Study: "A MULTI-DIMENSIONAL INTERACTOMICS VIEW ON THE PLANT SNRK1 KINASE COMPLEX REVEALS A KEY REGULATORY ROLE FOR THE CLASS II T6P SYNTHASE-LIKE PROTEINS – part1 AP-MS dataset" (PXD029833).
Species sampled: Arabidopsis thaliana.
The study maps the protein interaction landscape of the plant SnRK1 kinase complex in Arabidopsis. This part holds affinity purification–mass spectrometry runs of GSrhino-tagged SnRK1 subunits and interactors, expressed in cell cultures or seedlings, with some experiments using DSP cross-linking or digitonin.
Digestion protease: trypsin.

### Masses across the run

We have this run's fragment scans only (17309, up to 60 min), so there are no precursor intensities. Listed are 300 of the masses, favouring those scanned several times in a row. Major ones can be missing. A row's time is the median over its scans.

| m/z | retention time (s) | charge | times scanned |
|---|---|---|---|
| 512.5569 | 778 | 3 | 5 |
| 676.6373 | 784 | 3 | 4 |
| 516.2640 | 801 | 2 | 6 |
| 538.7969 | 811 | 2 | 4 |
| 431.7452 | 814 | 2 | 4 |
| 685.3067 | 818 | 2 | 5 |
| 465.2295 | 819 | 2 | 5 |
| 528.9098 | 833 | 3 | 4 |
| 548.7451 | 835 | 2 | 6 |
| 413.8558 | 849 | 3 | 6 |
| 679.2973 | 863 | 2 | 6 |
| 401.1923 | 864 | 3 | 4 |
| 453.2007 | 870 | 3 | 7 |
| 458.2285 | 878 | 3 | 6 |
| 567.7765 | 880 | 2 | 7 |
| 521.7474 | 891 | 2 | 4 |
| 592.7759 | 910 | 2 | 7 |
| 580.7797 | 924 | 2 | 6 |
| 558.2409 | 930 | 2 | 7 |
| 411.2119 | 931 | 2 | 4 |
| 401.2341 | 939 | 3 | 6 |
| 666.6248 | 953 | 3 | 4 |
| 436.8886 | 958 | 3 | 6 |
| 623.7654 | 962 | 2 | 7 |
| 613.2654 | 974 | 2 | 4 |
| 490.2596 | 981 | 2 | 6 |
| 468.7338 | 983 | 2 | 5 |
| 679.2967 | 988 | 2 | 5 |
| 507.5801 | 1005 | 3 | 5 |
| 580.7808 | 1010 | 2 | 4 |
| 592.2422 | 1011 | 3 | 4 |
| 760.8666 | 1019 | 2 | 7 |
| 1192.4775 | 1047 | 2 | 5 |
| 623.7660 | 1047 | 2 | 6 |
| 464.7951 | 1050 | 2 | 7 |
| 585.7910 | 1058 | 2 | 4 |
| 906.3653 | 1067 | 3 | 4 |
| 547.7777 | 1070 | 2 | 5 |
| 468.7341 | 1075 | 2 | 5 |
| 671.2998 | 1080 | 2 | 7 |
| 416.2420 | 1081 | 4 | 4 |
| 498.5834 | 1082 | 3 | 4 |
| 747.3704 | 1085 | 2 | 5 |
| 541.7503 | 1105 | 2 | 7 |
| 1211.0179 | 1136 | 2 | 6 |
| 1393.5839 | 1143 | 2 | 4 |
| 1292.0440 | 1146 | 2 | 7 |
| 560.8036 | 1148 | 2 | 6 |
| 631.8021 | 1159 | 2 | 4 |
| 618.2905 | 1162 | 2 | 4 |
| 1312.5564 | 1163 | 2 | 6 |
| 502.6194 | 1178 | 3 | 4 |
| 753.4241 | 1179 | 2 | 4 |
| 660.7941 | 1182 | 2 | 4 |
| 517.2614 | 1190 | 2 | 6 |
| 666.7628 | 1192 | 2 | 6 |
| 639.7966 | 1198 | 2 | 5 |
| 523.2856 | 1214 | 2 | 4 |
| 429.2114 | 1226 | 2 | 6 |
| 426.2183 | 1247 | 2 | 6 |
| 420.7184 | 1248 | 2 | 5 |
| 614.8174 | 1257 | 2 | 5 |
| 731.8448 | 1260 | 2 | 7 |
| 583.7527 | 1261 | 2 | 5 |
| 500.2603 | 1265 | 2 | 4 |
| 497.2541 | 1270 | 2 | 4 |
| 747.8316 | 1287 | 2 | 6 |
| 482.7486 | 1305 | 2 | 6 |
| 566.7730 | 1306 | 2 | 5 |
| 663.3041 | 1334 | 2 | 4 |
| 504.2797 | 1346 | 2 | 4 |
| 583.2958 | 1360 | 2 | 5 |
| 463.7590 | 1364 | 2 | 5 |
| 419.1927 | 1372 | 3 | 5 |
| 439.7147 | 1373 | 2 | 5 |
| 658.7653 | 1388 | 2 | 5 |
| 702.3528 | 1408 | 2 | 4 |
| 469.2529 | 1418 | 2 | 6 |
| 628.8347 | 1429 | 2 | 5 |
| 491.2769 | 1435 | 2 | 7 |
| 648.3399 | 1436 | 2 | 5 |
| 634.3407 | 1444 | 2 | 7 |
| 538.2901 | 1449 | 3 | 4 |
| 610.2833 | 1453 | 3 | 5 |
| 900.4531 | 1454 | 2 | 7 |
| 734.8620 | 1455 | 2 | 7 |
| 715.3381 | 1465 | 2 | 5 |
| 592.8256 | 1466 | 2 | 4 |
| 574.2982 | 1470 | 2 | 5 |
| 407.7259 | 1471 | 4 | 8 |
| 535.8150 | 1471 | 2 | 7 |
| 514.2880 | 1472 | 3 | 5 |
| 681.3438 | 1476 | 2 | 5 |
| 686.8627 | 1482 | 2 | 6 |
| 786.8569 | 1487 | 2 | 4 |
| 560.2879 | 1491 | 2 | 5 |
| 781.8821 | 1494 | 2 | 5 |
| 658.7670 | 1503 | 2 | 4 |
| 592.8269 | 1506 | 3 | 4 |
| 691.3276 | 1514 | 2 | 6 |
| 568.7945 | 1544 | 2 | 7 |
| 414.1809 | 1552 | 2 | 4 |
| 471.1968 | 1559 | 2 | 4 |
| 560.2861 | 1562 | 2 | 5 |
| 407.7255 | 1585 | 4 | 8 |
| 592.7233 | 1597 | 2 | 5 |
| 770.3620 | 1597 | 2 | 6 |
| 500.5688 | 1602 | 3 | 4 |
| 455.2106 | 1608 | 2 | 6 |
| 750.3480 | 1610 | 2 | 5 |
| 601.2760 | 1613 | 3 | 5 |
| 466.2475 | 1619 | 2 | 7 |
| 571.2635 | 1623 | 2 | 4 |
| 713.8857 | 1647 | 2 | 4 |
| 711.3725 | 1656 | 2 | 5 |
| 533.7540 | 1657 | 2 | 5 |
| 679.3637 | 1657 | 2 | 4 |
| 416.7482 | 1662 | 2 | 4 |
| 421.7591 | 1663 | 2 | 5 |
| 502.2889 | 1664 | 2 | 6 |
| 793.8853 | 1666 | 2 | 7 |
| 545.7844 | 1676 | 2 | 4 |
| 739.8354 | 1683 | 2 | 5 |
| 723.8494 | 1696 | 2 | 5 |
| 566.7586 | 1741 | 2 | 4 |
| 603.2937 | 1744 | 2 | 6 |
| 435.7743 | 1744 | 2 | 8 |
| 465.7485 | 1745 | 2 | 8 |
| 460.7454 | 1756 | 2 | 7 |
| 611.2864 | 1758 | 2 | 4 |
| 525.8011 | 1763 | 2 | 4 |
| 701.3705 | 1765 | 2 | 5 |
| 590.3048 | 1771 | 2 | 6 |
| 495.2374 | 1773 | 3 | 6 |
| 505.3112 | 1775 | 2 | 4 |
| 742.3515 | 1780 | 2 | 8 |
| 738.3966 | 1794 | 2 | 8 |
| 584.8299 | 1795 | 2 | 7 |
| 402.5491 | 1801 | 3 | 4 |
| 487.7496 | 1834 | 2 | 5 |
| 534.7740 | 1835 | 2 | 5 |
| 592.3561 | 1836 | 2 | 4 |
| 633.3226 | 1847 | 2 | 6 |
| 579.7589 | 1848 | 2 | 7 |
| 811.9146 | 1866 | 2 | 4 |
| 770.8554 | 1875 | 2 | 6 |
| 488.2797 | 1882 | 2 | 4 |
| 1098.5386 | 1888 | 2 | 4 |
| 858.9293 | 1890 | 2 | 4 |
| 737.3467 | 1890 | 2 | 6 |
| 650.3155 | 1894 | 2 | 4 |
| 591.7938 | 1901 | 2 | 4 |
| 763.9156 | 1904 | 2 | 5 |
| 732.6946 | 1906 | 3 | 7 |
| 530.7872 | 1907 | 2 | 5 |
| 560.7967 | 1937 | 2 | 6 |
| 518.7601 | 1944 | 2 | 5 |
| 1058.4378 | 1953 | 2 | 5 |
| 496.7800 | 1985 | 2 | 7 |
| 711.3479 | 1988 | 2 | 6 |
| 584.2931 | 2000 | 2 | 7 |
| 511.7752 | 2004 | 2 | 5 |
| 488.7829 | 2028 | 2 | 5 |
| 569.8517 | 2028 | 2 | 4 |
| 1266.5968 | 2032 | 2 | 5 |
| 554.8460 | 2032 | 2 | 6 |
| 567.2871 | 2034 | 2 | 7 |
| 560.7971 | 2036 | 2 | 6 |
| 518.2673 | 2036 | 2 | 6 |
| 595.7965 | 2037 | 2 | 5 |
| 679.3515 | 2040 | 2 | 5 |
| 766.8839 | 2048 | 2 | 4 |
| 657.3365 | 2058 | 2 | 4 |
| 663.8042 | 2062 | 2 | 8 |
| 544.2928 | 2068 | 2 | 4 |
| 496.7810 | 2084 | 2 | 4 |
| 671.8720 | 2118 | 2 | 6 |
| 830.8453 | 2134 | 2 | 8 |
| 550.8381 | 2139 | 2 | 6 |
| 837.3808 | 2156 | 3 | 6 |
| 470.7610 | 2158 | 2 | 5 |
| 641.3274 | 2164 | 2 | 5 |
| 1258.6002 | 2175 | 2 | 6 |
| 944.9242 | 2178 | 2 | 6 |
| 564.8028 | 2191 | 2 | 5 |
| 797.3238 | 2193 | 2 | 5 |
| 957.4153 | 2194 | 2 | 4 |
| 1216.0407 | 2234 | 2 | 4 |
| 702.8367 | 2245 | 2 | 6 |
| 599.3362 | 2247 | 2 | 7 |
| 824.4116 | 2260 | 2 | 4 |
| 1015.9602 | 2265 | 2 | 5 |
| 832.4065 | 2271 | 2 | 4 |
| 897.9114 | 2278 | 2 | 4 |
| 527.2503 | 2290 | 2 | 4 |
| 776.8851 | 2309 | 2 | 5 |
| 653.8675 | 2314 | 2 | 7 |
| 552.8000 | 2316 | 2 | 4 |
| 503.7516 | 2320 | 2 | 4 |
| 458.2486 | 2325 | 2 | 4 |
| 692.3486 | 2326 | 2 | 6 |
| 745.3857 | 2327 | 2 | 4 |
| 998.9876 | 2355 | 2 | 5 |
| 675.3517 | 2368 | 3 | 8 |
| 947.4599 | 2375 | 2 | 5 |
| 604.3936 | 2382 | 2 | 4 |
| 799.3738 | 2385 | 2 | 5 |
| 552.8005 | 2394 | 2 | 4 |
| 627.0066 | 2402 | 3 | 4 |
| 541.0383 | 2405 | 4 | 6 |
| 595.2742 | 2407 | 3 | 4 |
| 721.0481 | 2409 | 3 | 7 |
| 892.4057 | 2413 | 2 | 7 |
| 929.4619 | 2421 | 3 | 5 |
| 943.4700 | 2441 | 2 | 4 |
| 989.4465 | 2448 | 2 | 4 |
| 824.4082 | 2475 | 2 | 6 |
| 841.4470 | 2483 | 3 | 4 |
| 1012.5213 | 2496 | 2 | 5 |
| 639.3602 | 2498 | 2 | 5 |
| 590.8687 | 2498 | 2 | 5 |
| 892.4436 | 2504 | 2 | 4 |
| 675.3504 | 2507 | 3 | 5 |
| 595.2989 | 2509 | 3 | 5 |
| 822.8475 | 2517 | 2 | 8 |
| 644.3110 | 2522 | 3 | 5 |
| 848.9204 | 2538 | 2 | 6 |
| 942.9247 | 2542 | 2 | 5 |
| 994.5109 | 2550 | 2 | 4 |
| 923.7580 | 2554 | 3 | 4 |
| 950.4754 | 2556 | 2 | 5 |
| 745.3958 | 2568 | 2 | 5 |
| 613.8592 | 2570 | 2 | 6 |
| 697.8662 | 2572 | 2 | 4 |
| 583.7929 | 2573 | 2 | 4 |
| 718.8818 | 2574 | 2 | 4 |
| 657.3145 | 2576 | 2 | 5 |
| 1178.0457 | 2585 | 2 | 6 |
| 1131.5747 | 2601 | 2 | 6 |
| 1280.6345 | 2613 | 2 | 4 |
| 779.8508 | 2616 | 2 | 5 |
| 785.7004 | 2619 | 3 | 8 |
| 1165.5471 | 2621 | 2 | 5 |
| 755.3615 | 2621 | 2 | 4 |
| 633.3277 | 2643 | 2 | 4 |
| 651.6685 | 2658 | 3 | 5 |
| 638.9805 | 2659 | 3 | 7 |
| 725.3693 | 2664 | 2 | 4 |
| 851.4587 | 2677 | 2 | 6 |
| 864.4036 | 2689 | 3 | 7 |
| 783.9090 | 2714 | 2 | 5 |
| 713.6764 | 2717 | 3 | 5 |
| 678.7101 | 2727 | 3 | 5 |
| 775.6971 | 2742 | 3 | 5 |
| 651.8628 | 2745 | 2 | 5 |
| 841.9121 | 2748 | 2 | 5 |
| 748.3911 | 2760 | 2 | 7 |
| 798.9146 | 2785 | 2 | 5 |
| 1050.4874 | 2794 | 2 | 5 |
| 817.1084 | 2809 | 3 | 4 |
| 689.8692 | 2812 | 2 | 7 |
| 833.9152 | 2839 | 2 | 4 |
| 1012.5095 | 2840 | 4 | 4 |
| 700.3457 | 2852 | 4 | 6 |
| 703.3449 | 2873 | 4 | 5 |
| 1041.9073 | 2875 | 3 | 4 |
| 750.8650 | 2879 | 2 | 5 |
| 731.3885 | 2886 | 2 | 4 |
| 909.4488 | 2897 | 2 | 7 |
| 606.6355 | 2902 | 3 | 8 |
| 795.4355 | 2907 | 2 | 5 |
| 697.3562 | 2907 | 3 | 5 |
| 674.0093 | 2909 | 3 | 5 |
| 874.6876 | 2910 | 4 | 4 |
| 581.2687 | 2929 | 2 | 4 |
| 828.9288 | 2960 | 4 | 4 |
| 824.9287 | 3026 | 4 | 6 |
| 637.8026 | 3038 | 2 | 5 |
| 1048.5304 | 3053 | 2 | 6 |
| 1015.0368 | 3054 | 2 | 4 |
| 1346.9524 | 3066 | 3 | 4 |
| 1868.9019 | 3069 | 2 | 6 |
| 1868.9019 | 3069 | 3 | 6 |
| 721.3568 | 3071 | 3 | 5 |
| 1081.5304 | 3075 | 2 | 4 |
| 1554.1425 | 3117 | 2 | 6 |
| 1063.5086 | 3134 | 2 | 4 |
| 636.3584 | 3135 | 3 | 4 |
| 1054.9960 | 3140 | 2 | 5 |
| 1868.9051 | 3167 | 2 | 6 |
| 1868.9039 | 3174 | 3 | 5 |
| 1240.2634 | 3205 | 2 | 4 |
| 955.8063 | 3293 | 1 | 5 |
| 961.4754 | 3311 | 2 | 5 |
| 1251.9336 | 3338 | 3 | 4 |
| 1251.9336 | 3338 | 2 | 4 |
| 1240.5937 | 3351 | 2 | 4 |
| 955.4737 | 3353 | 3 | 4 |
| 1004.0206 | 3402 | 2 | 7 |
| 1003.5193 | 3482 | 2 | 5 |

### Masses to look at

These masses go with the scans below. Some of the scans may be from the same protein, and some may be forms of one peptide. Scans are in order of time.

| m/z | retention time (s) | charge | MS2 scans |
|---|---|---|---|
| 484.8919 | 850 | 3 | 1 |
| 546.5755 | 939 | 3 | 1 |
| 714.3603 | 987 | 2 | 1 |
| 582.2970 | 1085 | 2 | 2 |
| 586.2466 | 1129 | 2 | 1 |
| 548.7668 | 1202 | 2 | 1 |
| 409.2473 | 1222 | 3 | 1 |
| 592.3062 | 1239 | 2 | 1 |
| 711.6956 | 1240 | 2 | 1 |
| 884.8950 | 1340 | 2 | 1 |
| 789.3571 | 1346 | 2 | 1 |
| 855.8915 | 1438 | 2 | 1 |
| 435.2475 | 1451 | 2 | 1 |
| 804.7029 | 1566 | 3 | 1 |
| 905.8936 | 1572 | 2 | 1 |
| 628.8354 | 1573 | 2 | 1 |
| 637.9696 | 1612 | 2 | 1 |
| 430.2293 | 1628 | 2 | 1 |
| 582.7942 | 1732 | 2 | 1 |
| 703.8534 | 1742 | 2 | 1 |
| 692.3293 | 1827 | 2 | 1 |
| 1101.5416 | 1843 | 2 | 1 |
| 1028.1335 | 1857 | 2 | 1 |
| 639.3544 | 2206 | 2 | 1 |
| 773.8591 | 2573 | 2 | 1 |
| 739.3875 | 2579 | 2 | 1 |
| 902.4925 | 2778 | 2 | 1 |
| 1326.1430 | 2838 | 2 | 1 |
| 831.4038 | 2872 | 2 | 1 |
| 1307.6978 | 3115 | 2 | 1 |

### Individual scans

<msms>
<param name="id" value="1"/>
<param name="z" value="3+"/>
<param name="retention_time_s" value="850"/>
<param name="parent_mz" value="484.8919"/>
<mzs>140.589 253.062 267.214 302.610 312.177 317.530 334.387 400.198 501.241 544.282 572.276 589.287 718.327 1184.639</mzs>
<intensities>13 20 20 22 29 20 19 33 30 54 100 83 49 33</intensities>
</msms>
Proposed sequence: RNETAYENYHR
Probability correct: 0.99
Lower-ranked matches: none in contention
Identified fragments:
m/z 312.177: y2 +HR
m/z 589.287: y4 +NY
m/z 718.327: y5 +E
m/z 400.198: b3 +RNE
m/z 501.241: b4 +T
m/z 572.276: b5 +A
m/z 544.282: a5

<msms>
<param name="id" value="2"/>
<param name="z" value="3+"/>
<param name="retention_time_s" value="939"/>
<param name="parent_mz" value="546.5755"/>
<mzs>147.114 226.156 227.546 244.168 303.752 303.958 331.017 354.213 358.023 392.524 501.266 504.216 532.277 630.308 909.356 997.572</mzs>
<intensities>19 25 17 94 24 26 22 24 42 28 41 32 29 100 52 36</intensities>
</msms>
Proposed sequence: YDKEEDEVEEQPK
Probability correct: 0.90
Lower-ranked matches: none in contention
Identified fragments:
m/z 147.114: y1 +K
m/z 244.168: y2 +P
m/z 501.266: y4 +EQ
m/z 630.308: y5 +E
m/z 909.356: b7
m/z 226.156: y2-H2O
m/z 354.213: y3-H2O

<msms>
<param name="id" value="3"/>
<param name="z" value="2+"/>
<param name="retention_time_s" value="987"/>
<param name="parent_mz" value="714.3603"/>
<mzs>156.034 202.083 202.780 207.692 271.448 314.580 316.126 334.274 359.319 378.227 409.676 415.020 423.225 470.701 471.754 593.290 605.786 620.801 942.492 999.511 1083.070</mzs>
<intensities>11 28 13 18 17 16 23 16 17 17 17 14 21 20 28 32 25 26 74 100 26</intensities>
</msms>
Proposed sequence: SNNIGPPPPNQHR
Probability correct: 0.90
Lower-ranked matches: none in contention
Identified fragments:
m/z 423.225: y7++
m/z 942.492: y8 +P
m/z 471.754: y8++
m/z 999.511: y9 +G
m/z 202.083: b2 +SN
m/z 316.126: b3 +N

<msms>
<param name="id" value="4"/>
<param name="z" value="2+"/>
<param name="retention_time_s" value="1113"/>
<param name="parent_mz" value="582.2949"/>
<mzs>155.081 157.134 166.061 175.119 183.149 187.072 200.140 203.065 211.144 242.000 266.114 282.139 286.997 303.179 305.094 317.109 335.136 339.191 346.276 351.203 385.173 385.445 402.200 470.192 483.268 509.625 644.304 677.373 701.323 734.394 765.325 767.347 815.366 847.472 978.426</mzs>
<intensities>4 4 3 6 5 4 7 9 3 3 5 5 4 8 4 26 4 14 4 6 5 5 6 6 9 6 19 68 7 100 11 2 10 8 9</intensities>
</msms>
Proposed sequence: SDNIGPPPPNR
Probability correct: 0.99
Lower-ranked matches: none in contention
Identified fragments:
m/z 175.119: y1 +R
m/z 483.268: y4 +PPN
m/z 677.373: y6 +PP
m/z 339.191: y6++
m/z 734.394: y7 +G
m/z 847.472: y8 +I
m/z 203.065: b2 +SD
m/z 317.109: b3 +N
m/z 470.192: b5-NH3
m/z 155.081: int(GP)

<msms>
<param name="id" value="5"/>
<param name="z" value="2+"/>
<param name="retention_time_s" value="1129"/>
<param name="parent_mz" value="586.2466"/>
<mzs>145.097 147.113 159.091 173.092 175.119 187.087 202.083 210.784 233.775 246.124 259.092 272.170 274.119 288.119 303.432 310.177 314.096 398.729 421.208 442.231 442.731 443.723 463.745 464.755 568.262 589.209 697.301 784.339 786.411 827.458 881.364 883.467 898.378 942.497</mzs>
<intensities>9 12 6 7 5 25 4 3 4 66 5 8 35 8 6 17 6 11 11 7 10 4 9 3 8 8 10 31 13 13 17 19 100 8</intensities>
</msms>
Proposed sequence: SWNSEEEYK
Probability correct: 0.99
Lower-ranked matches: none in contention
Identified fragments:
m/z 147.113: y1 +K
m/z 310.177: y2 +Y
m/z 568.262: y4 +EE
m/z 697.301: y5 +E
m/z 784.339: y6 +S
m/z 898.378: y7 +N
m/z 274.119: b2 +SW
m/z 421.208: y3-H2O
m/z 246.124: a2
m/z 202.083: int(NS)
m/z 259.092: int(EE)
m/z 159.091: imm W

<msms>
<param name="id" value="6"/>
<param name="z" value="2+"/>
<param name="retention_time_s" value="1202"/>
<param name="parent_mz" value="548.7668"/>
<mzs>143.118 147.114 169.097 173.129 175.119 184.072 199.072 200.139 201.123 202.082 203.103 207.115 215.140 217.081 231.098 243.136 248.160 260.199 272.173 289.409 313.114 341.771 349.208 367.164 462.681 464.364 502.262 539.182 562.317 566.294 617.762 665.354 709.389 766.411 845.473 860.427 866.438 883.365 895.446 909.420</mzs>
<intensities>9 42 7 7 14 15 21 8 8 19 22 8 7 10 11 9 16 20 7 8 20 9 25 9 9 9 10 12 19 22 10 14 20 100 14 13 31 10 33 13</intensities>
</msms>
Proposed sequence: GGSEGFNVTTK
Probability correct: 0.99
Lower-ranked matches: none in contention
Identified fragments:
m/z 147.114: y1 +K
m/z 248.160: y2 +T
m/z 349.208: y3 +T
m/z 562.317: y5 +NV
m/z 709.389: y6 +F
m/z 766.411: y7 +G
m/z 895.446: y8 +E
m/z 202.082: b3 +GGS
m/z 184.072: b3-H2O
m/z 313.114: b4-H2O
m/z 173.129: int(VT-CO)
m/z 199.072: int(SE-H2O)
m/z 201.123: int(VT)
m/z 203.103: int(TT)
m/z 217.081: int(SE)

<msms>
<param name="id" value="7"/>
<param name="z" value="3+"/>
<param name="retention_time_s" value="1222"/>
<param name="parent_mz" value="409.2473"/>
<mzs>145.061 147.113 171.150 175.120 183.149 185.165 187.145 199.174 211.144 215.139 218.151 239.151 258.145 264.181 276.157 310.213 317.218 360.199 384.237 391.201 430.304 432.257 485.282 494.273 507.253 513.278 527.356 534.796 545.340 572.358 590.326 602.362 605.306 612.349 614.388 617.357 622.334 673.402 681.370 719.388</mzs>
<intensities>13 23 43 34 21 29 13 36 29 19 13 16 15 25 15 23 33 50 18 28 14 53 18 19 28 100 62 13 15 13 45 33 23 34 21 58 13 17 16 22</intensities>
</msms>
Proposed sequence: VRQEVSPIVAK
Probability correct: 0.99
Lower-ranked matches: none in contention
Identified fragments:
m/z 147.113: y1 +K
m/z 218.151: y2 +A
m/z 317.218: y3 +V
m/z 430.304: y4 +I
m/z 527.356: y5 +P
m/z 264.181: y5++
m/z 614.388: y6 +S
m/z 384.237: b3 +VRQ
m/z 513.278: b4 +E
m/z 612.349: b5 +V
m/z 239.151: b2-NH3
m/z 681.370: b6-H2O
m/z 485.282: a4
m/z 310.213: int(PIV)

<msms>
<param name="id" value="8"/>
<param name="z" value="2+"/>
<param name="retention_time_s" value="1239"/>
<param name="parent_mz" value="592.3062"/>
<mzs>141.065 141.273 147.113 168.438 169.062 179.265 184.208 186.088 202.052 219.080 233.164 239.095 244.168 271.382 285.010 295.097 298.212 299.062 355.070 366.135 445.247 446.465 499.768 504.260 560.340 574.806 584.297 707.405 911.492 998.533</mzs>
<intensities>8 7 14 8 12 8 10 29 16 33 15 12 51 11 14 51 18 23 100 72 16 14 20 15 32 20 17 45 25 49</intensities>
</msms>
Proposed sequence: ANSGFFTSKPK
Probability correct: 0.99
Lower-ranked matches: none in contention
Identified fragments:
m/z 147.113: y1 +K
m/z 244.168: y2 +P
m/z 560.340: y5 +TSK
m/z 707.405: y6 +F
m/z 911.492: y8 +GF
m/z 998.533: y9 +S
m/z 499.768: y9++
m/z 186.088: b2 +AN
m/z 169.062: b2-NH3

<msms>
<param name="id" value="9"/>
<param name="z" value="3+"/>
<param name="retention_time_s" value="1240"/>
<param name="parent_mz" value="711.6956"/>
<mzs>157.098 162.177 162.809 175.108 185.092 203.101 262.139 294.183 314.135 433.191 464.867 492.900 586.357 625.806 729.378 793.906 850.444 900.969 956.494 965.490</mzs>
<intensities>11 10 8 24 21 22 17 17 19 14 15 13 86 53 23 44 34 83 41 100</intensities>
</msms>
Proposed sequence: TTETLEADKETNGGVPVKDK via the M+1 peak
Probability correct: 0.90
Lower-ranked matches: none in contention
Identified fragments:
m/z 262.139: y2 +DK
m/z 586.357: y5 +PVK
m/z 729.378: y14++
m/z 793.906: y15++ +E
m/z 850.444: y16++ +L
m/z 900.969: y17++ +T
m/z 965.490: y18++ +E
m/z 203.101: b2 +TT
m/z 433.191: b4 +ET
m/z 956.494: y18-H2O++
m/z 185.092: b2-H2O
m/z 314.135: b3-H2O
m/z 175.108: a2
m/z 157.098: int(GV)

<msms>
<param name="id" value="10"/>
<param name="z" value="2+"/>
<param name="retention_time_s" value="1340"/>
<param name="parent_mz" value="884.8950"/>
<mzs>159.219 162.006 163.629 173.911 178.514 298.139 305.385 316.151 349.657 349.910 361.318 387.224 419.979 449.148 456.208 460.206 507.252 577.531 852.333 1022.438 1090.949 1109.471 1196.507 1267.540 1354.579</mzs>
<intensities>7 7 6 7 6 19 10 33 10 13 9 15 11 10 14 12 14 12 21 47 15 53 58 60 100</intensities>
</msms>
Proposed sequence: ISDVSASSGLDDDTSGSR
Probability correct: 0.90
Lower-ranked matches: none in contention
Identified fragments:
m/z 507.252: y5
m/z 852.333: y8 +DDD
m/z 1022.438: y10 +GL
m/z 1109.471: y11 +S
m/z 1196.507: y12 +S
m/z 1267.540: y13 +A
m/z 1354.579: y14 +S
m/z 316.151: b3 +ISD
m/z 298.139: b3-H2O

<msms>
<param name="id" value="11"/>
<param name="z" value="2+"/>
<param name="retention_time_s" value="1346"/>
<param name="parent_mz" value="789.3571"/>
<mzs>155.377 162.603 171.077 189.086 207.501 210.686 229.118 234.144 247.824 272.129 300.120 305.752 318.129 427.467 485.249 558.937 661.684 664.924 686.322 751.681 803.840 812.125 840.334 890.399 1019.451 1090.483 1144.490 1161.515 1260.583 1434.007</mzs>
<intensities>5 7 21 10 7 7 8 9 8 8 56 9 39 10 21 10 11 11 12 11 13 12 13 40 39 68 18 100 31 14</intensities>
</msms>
Proposed sequence: STEVAAEFEEHNSK
Probability correct: 0.99
Lower-ranked matches: none in contention
Identified fragments:
m/z 234.144: y2 +SK
m/z 485.249: y4 +HN
m/z 890.399: y7 +FEE
m/z 1090.483: y9 +AE
m/z 1161.515: y10 +A
m/z 1260.583: y11 +V
m/z 189.086: b2 +ST
m/z 318.129: b3 +E
m/z 1144.490: y10-NH3
m/z 171.077: b2-H2O
m/z 300.120: b3-H2O
m/z 229.118: int(EV)

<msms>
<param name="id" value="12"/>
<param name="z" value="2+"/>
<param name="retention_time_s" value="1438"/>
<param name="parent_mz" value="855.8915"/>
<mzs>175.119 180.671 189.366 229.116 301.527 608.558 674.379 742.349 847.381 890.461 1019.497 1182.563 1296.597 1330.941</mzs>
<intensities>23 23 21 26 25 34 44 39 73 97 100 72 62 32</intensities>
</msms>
Proposed sequence: LDADNYETDEELKR
Probability correct: 0.99
Lower-ranked matches: none in contention
Identified fragments:
m/z 175.119: y1 +R
m/z 674.379: y5
m/z 890.461: y7 +TD
m/z 1019.497: y8 +E
m/z 1182.563: y9 +Y
m/z 1296.597: y10 +N
m/z 229.116: b2 +LD
m/z 847.381: prec-NH3++

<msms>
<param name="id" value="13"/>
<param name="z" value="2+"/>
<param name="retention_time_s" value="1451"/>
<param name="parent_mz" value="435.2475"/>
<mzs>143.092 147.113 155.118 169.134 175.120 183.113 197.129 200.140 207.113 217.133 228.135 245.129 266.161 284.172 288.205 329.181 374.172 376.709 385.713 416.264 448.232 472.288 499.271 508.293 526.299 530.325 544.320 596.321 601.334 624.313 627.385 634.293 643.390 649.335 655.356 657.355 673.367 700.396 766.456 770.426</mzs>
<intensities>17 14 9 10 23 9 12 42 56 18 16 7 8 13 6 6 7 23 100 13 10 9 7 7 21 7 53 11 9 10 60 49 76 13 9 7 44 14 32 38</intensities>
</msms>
Proposed sequence: VPFELHK
Probability correct: 0.99
Lower-ranked matches: none in contention
Identified fragments:
m/z 147.113: y1 +K
m/z 284.172: y2 +H
m/z 526.299: y4 +EL
m/z 673.367: y5 +F
m/z 770.426: y6 +P
m/z 385.713: y6++
m/z 197.129: b2 +VP
m/z 266.161: y2-H2O
m/z 508.293: y4-H2O
m/z 655.356: y5-H2O
m/z 376.709: y6-H2O++
m/z 169.134: a2
m/z 374.172: int(PFE)
m/z 624.313: int(PFELH)

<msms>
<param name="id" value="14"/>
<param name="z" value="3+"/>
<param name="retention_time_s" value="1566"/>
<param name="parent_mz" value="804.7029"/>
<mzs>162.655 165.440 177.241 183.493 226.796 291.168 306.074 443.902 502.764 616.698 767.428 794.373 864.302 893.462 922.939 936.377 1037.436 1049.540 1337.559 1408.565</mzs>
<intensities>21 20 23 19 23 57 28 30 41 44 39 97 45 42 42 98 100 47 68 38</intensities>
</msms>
Proposed sequence: GIHNDVTGPIAGNETDNDDSVSGK
Probability correct: 0.90
Lower-ranked matches: none in contention
Identified fragments:
m/z 291.168: y3 +SGK
m/z 936.377: y9
m/z 1037.436: y10 +T
m/z 1337.559: y13 +GNE
m/z 1408.565: y14 +A
m/z 794.373: b8
m/z 502.764: b10++ +PI

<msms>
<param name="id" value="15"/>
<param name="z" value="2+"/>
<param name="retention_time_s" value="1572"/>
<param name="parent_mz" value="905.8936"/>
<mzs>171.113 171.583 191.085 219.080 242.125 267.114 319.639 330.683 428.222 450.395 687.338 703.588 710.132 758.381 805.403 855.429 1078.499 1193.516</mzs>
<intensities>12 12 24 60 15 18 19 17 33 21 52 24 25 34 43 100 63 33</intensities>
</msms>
Proposed sequence: SMVADNDSGESVESEVR
Probability correct: 0.90
Lower-ranked matches: none in contention
Identified fragments:
m/z 805.403: y7
m/z 1078.499: y10 +SGE
m/z 1193.516: y11 +D
m/z 219.080: b2 +SM
m/z 191.085: a2

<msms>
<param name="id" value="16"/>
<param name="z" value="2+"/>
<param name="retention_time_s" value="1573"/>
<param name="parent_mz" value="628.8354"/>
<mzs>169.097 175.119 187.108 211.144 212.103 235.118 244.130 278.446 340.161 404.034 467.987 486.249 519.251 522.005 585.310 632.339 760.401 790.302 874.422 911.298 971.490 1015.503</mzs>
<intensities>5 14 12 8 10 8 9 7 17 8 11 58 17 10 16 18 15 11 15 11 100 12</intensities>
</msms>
Proposed sequence: VSVPNQISAGER
Probability correct: 0.99
Lower-ranked matches: none in contention
Identified fragments:
m/z 175.119: y1 +R
m/z 519.251: y5
m/z 632.339: y6 +I
m/z 760.401: y7 +Q
m/z 971.490: y9 +PN
m/z 486.249: y9++
m/z 187.108: b2 +VS
m/z 169.097: b2-H2O
m/z 212.103: int(PN)
m/z 340.161: int(PNQ)

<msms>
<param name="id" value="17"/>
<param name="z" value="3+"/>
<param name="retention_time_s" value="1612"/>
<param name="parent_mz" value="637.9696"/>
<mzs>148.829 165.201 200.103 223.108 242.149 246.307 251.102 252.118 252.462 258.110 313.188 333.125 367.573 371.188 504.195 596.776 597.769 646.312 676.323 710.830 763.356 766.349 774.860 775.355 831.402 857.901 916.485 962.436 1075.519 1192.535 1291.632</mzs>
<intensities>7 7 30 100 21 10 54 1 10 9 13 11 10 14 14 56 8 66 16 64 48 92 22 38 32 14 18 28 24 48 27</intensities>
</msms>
Proposed sequence: SYIQEVGGSEVSDEERK
Probability correct: 0.90
Lower-ranked matches: none in contention
Identified fragments:
m/z 676.323: y5
m/z 763.356: y6 +S
m/z 1192.535: y11
m/z 596.776: y11++
m/z 646.312: y12++ +V
m/z 710.830: y13++ +E
m/z 774.860: y14++ +Q
m/z 831.402: y15++ +I
m/z 251.102: b2 +SY
m/z 766.349: y14-NH3++
m/z 223.108: a2
m/z 242.149: int(IQ)
m/z 258.110: int(QE)
m/z 775.355: y14++ isotope

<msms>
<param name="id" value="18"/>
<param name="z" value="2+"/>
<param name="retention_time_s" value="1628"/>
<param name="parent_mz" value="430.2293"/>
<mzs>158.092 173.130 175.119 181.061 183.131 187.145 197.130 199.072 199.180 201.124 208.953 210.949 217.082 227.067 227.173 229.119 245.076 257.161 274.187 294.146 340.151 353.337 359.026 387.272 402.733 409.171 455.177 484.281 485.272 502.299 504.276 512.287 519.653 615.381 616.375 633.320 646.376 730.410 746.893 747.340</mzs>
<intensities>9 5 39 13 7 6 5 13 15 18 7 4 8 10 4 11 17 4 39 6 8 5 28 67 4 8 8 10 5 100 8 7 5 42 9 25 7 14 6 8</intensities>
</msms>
Proposed sequence: EDLDIVR
Probability correct: 0.99
Lower-ranked matches: none in contention
Identified fragments:
m/z 175.119: y1 +R
m/z 274.187: y2 +V
m/z 387.272: y3 +I
m/z 502.299: y4 +D
m/z 615.381: y5 +L
m/z 730.410: y6 +D
m/z 245.076: b2 +ED
m/z 158.092: y1-NH3
m/z 257.161: y2-NH3
m/z 485.272: y4-NH3
m/z 227.067: b2-H2O
m/z 340.151: b3-H2O
m/z 455.177: b4-H2O
m/z 217.082: a2
m/z 201.124: int(DL-CO)
m/z 229.119: int(DL)

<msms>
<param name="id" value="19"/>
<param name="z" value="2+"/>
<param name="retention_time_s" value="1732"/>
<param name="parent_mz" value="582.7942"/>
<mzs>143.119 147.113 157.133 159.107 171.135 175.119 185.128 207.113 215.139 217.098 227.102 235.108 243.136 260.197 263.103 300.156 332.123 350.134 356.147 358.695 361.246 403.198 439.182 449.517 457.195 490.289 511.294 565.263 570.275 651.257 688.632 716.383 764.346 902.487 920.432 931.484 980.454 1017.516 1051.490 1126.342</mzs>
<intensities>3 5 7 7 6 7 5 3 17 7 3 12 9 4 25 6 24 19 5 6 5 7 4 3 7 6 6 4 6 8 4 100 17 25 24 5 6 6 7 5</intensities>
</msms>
Proposed sequence: FDSVPEETLK
Probability correct: 0.99
Lower-ranked matches: none in contention
Identified fragments:
m/z 147.113: y1 +K
m/z 260.197: y2 +L
m/z 361.246: y3 +T
m/z 490.289: y4 +E
m/z 716.383: y6 +PE
m/z 358.695: y6++
m/z 902.487: y8 +SV
m/z 1017.516: y9 +D
m/z 263.103: b2 +FD
m/z 350.134: b3 +S
m/z 332.123: b3-H2O
m/z 235.108: a2
m/z 215.139: int(TL)
m/z 227.102: int(PE)
m/z 356.147: int(PEE)
m/z 457.195: int(PEET)
m/z 570.275: int(PEETL)

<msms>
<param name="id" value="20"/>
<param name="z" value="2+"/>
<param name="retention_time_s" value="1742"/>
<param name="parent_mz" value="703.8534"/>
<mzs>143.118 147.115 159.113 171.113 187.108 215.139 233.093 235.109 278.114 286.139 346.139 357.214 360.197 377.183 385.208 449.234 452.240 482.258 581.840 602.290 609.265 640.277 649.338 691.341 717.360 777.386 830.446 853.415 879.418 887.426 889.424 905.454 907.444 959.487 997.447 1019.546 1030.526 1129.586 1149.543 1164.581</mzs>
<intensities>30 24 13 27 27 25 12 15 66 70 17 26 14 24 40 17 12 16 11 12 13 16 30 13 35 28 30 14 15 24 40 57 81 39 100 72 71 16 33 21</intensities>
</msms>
Proposed sequence: YNVAELTQQGQR
Probability correct: 0.99
Lower-ranked matches: none in contention
Identified fragments:
m/z 360.197: y3 +GQR
m/z 717.360: y6 +TQQ
m/z 830.446: y7 +L
m/z 959.487: y8 +E
m/z 1030.526: y9 +A
m/z 1129.586: y10 +V
m/z 278.114: b2 +YN
m/z 377.183: b3 +V

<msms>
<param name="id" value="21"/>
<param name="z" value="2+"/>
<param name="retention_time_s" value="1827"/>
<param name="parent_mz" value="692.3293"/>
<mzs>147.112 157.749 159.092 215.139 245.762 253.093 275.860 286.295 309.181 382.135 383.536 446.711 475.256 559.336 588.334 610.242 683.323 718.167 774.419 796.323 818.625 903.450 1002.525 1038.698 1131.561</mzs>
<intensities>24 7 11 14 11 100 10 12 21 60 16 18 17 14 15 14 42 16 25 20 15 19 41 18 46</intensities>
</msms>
Proposed sequence: DHEVEWLEAQK
Probability correct: 0.99
Lower-ranked matches: none in contention
Identified fragments:
m/z 147.112: y1 +K
m/z 475.256: y4 +EAQ
m/z 588.334: y5 +L
m/z 774.419: y6 +W
m/z 903.450: y7 +E
m/z 1002.525: y8 +V
m/z 1131.561: y9 +E
m/z 253.093: b2 +DH
m/z 382.135: b3 +E
m/z 610.242: b5 +VE
m/z 796.323: b6 +W
m/z 683.323: prec-H2O++
m/z 159.092: imm W

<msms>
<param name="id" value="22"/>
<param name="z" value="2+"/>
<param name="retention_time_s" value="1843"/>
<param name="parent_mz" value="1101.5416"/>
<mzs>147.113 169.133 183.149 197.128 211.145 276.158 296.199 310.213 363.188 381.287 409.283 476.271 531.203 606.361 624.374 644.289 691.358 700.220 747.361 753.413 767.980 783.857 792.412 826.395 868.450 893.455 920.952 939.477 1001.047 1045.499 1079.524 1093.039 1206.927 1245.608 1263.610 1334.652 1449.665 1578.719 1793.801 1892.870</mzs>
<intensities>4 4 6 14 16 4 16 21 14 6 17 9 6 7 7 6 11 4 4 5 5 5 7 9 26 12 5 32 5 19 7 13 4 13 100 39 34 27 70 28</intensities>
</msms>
Proposed sequence: IPVVSQEDAPSGETTSQLSEK
Probability correct: 0.99
Lower-ranked matches: none in contention
Identified fragments:
m/z 147.113: y1 +K
m/z 276.158: y2 +E
m/z 363.188: y3 +S
m/z 476.271: y4 +L
m/z 691.358: y6 +SQ
m/z 792.412: y7 +T
m/z 893.455: y8 +T
m/z 1079.524: y10 +GE
m/z 1263.610: y12 +PS
m/z 1334.652: y13 +A
m/z 1449.665: y14 +D
m/z 1578.719: y15 +E
m/z 1793.801: y17 +SQ
m/z 1892.870: y18 +V
m/z 211.145: b2 +IP
m/z 310.213: b3 +V
m/z 409.283: b4 +V
m/z 624.374: b6 +SQ
m/z 753.413: b7 +E
m/z 868.450: b8 +D
m/z 939.477: b9 +A
m/z 1245.608: y12-H2O
m/z 606.361: b6-H2O
m/z 183.149: a2
m/z 381.287: a4
m/z 1093.039: prec-NH3++
m/z 169.133: int(PV-CO)
m/z 197.128: int(PV)
m/z 296.199: int(PVV)

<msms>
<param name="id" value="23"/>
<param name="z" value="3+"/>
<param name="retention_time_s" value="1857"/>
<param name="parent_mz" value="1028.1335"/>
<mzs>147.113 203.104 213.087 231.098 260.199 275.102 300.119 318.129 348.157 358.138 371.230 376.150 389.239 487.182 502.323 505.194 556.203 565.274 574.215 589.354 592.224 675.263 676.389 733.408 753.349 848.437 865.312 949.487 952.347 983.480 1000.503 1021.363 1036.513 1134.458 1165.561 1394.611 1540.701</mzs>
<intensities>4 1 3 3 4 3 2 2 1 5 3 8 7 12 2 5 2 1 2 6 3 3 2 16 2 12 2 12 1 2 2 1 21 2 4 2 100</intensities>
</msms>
Proposed sequence: no confident match

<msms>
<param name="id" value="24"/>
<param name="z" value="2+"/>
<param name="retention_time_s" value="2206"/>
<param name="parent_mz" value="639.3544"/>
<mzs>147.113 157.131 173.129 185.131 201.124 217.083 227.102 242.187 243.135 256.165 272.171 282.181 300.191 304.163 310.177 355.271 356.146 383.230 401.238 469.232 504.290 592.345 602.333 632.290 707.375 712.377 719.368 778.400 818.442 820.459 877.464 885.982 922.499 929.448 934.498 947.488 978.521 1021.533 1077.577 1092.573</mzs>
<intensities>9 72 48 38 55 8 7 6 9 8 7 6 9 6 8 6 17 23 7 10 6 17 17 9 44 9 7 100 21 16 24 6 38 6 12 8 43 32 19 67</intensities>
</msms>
Proposed sequence: SLVTVPEEIYK
Probability correct: 0.99
Lower-ranked matches: none in contention
Identified fragments:
m/z 147.113: y1 +K
m/z 310.177: y2 +Y
m/z 778.400: y6
m/z 877.464: y7 +V
m/z 978.521: y8 +T
m/z 1077.577: y9 +V
m/z 201.124: b2 +SL
m/z 300.191: b3 +V
m/z 401.238: b4 +T
m/z 282.181: b3-H2O
m/z 383.230: b4-H2O
m/z 173.129: a2
m/z 227.102: int(PE)
m/z 243.135: int(EI)
m/z 356.146: int(PEE)
m/z 469.232: int(PEEI)
m/z 632.290: int(PEEIY)
Further peaks fit a co-eluting peptide: AIASNIDANFLK (2+, m/z 638.85): b3 256.165, y5 592.345, y6 707.375, y7 820.459, y8 934.498, y9 1021.533, y10 1092.573

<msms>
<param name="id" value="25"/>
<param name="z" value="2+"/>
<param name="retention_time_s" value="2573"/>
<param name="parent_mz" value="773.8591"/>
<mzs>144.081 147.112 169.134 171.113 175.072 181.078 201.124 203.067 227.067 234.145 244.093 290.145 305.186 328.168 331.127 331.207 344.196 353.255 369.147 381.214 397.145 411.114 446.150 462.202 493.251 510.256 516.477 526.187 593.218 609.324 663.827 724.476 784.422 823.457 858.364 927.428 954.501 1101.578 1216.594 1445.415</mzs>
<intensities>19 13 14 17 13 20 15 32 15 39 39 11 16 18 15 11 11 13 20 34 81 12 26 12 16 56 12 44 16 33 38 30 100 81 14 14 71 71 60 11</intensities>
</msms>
Proposed sequence: SDQDFMTLVEFSK
Probability correct: 0.99
Lower-ranked matches: none in contention
Identified fragments:
m/z 147.112: y1 +K
m/z 234.145: y2 +S
m/z 381.214: y3 +F
m/z 510.256: y4 +E
m/z 609.324: y5 +V
m/z 823.457: y7 +TL
m/z 954.501: y8 +M
m/z 1101.578: y9 +F
m/z 1216.594: y10 +D
m/z 203.067: b2 +SD
m/z 331.127: b3 +Q
m/z 446.150: b4 +D
m/z 593.218: b5 +F
m/z 663.827: y11-H2O++
m/z 175.072: a2
m/z 244.093: int(DQ)
m/z 493.251: int(FMTL)

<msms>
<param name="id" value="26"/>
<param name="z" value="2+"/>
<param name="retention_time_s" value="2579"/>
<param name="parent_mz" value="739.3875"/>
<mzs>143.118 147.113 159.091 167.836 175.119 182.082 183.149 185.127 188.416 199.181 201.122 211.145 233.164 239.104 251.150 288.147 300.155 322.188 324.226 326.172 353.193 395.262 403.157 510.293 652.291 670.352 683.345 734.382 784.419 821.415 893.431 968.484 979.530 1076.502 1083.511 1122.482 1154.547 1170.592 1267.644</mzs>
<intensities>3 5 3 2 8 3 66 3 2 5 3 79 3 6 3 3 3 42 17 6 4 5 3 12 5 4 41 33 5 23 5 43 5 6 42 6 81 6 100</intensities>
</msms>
Proposed sequence: PIIADFSPVTDFR
Probability correct: 0.99
Lower-ranked matches: none in contention
Identified fragments:
m/z 175.119: y1 +R
m/z 322.188: y2 +F
m/z 734.382: y6
m/z 821.415: y7 +S
m/z 968.484: y8 +F
m/z 1083.511: y9 +D
m/z 1154.547: y10 +A
m/z 1267.644: y11 +I
m/z 211.145: b2 +PI
m/z 324.226: b3 +I
m/z 395.262: b4 +A
m/z 510.293: b5 +D
m/z 183.149: a2
m/z 185.127: int(IA)
m/z 201.122: int(VT)
m/z 300.155: int(IAD)

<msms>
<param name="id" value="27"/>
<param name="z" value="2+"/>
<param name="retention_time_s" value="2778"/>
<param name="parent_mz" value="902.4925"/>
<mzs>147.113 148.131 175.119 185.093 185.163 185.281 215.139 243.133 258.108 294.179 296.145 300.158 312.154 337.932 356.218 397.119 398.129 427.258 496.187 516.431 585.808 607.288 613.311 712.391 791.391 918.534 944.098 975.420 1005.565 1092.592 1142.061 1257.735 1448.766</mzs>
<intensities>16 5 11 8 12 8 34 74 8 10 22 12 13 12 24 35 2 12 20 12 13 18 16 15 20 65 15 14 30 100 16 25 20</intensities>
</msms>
Proposed sequence: IELADAVSSPTVLDVFK
Probability correct: 0.99
Lower-ranked matches: none in contention
Identified fragments:
m/z 147.113: y1 +K
m/z 294.179: y2 +F
m/z 918.534: y8
m/z 1005.565: y9 +S
m/z 1092.592: y10 +S
m/z 1448.766: y14
m/z 243.133: b2 +IE
m/z 356.218: b3 +L
m/z 427.258: b4 +A
m/z 613.311: b6 +DA
m/z 712.391: b7 +V
m/z 215.139: a2
m/z 185.093: int(SP)
m/z 258.108: int(ADA)
m/z 300.158: int(LAD)

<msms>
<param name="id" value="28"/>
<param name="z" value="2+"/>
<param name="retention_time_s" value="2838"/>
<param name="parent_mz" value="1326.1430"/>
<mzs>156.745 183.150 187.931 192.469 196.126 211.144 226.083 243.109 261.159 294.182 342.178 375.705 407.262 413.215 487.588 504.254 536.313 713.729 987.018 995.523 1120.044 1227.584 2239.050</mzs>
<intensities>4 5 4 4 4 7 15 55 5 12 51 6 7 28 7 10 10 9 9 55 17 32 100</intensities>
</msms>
Proposed sequence: NQVAPIIDDTEDLGSGFDDIEIFK
Probability correct: 0.90
Lower-ranked matches: none in contention
Identified fragments:
m/z 294.182: y2 +FK
m/z 407.262: y3 +I
m/z 536.313: y4 +E
m/z 1227.584: y11
m/z 2239.050: y20
m/z 1120.044: y20++
m/z 243.109: b2 +NQ
m/z 342.178: b3 +V
m/z 413.215: b4 +A
m/z 226.083: b2-NH3
m/z 183.150: int(PI-CO)
m/z 211.144: int(PI)
m/z 261.159: int(IF)

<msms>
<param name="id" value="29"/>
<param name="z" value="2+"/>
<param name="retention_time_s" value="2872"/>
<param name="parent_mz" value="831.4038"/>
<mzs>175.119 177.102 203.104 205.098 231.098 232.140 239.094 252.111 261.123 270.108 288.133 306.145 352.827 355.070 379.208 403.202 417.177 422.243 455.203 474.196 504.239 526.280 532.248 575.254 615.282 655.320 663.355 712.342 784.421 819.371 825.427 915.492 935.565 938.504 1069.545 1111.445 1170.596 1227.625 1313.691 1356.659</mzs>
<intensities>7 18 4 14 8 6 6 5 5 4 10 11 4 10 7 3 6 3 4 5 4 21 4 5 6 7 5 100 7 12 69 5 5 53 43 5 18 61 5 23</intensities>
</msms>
Proposed sequence: GFTEGTMLIGEFFGR
Probability correct: 0.99
Lower-ranked matches: none in contention
Identified fragments:
m/z 175.119: y1 +R
m/z 232.140: y2 +G
m/z 379.208: y3 +F
m/z 526.280: y4 +F
m/z 655.320: y5 +E
m/z 712.342: y6 +G
m/z 825.427: y7 +I
m/z 938.504: y8 +L
m/z 1069.545: y9 +M
m/z 1170.596: y10 +T
m/z 1227.625: y11 +G
m/z 1356.659: y12 +E
m/z 205.098: b2 +GF
m/z 306.145: b3 +T
m/z 288.133: b3-H2O
m/z 417.177: b4-H2O
m/z 474.196: b5-H2O
m/z 819.371: b8-H2O
m/z 177.102: a2
m/z 203.104: int(TE-CO)
m/z 231.098: int(TE)
m/z 403.202: int(GTML)

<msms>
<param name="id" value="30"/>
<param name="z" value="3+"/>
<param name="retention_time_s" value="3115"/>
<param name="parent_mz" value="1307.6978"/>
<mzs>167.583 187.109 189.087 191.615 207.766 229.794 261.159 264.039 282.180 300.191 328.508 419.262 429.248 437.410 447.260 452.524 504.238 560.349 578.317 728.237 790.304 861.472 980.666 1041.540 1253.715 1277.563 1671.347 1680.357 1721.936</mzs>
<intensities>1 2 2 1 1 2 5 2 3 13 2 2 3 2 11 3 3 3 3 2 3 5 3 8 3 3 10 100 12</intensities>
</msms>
Proposed sequence: SVLFIPPGVEIEELTDDMVLPGSNIVIGPFAGHSQIK via the M+2 peak
Probability correct: 0.60
Lower-ranked matches: none in contention
Identified fragments:
m/z 1041.540: y10
m/z 1253.715: y12 +VI
m/z 1721.936: y17
m/z 861.472: y17++
m/z 1680.357: y32++
m/z 187.109: b2 +SV
m/z 300.191: b3 +L
m/z 447.260: b4 +F
m/z 560.349: b5 +I
m/z 1671.347: y32-H2O++
m/z 282.180: b3-H2O
m/z 429.248: b4-H2O
m/z 261.159: int(LF)

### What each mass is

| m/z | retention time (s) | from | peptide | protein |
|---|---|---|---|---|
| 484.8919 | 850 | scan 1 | RNETAYENYHR | PDC1 |
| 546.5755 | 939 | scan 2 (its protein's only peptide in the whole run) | YDKEEDEVEEQPK | F24I3.80 (rests on one peptide) |
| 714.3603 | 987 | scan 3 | SNNIGPPPPNQHR | hypothetical protein (A0A654E8D7) |
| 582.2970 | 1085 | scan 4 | SDNIGPPPPNR | hypothetical protein (A0A654E8D7) |
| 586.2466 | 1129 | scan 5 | SWNSEEEYK | RH38 |
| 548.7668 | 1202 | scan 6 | GGSEGFNVTTK | Glycine-rich domain-containing protein 1 (A0A5S9X0M6) |
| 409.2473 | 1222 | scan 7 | VRQEVSPIVAK | TRN1 |
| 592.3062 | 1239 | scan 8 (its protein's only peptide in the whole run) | ANSGFFTSKPK | DCAF1 (rests on one peptide) |
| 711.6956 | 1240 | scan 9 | TTETLEADKETNGGVPVKDK via the M+1 peak | CUV |
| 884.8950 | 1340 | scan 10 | ISDVSASSGLDDDTSGSR | Cyclin-like protein (A0A1P8AML1) |
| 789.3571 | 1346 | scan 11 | STEVAAEFEEHNSK | NRPA1 |
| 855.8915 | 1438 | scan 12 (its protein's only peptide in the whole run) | LDADNYETDEELKR | ARD1 (rests on one peptide) |
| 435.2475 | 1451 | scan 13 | VPFELHK | GYRA |
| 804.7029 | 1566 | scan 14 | GIHNDVTGPIAGNETDNDDSVSGK | NRPA1 |
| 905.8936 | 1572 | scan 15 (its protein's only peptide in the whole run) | SMVADNDSGESVESEVR | P4H7 (rests on one peptide) |
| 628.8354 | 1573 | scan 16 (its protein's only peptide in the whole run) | VSVPNQISAGER | hypothetical protein (A0A7G2E8T0) (rests on one peptide) |
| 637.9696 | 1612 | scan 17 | SYIQEVGGSEVSDEERK | Selenoprotein O (A0A178U9F5) |
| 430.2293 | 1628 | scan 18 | EDLDIVR | Selenoprotein O (A0A178U9F5) |
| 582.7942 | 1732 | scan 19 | FDSVPEETLK | Uncharacterized protein At5g13310 (Q9LYU5) |
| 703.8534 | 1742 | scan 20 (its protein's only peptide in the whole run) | YNVAELTQQGQR | ATOBGM (rests on one peptide) |
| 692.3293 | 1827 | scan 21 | DHEVEWLEAQK | Glycine-rich domain-containing protein 1 (A0A5S9X0M6) |
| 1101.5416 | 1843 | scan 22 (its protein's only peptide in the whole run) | IPVVSQEDAPSGETTSQLSEK | AATP2 (rests on one peptide) |
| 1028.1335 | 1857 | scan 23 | unknown | - |
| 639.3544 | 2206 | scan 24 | SLVTVPEEIYK | ACC2 |
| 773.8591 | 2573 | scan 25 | SDQDFMTLVEFSK | Glycine-rich domain-containing protein 1 (A0A5S9X0M6) |
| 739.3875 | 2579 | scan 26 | PIIADFSPVTDFR | U2AF35B (or a close relative) |
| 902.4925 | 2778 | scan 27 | IELADAVSSPTVLDVFK | Small-subunit processome Utp12 domain-containing protein (A0A654FBA3) |
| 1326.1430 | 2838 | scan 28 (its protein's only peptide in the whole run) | NQVAPIIDDTEDLGSGFDDIEIFK | hypothetical protein (A0A7G2F313) (rests on one peptide) |
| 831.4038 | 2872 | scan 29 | GFTEGTMLIGEFFGR | At1g09620 |
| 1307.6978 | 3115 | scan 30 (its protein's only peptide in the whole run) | SVLFIPPGVEIEELTDDMVLPGSNIVIGPFAGHSQIK via the M+2 peak (uncertain) | EMB2001, if the peptide is right (rests on one peptide) |

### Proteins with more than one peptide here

- Scans 3 and 4: 2 peptides of hypothetical protein (AN1_LOCUS1100, A0A654E8D7). These scans cover residues 80-92 and 152-162 of its 1188 residues.
- Scans 6, 21 and 25: 3 peptides of Glycine-rich domain-containing protein 1 (C24_LOCUS8498, A0A5S9X0M6). These scans cover residues 6-16, 599-611 and 654-664 of its 874 residues.
- Scans 11 and 14: 2 peptides of DNA-directed RNA polymerase I subunit 1 (NRPA1, Q9SVY0). These scans cover residues 286-299 and 1312-1335 of its 1670 residues.
- Scans 17 and 18: 2 peptides of Selenoprotein O (AXX17_At5g12450, A0A178U9F5). These scans cover residues 306-312 and 545-561 of its 633 residues.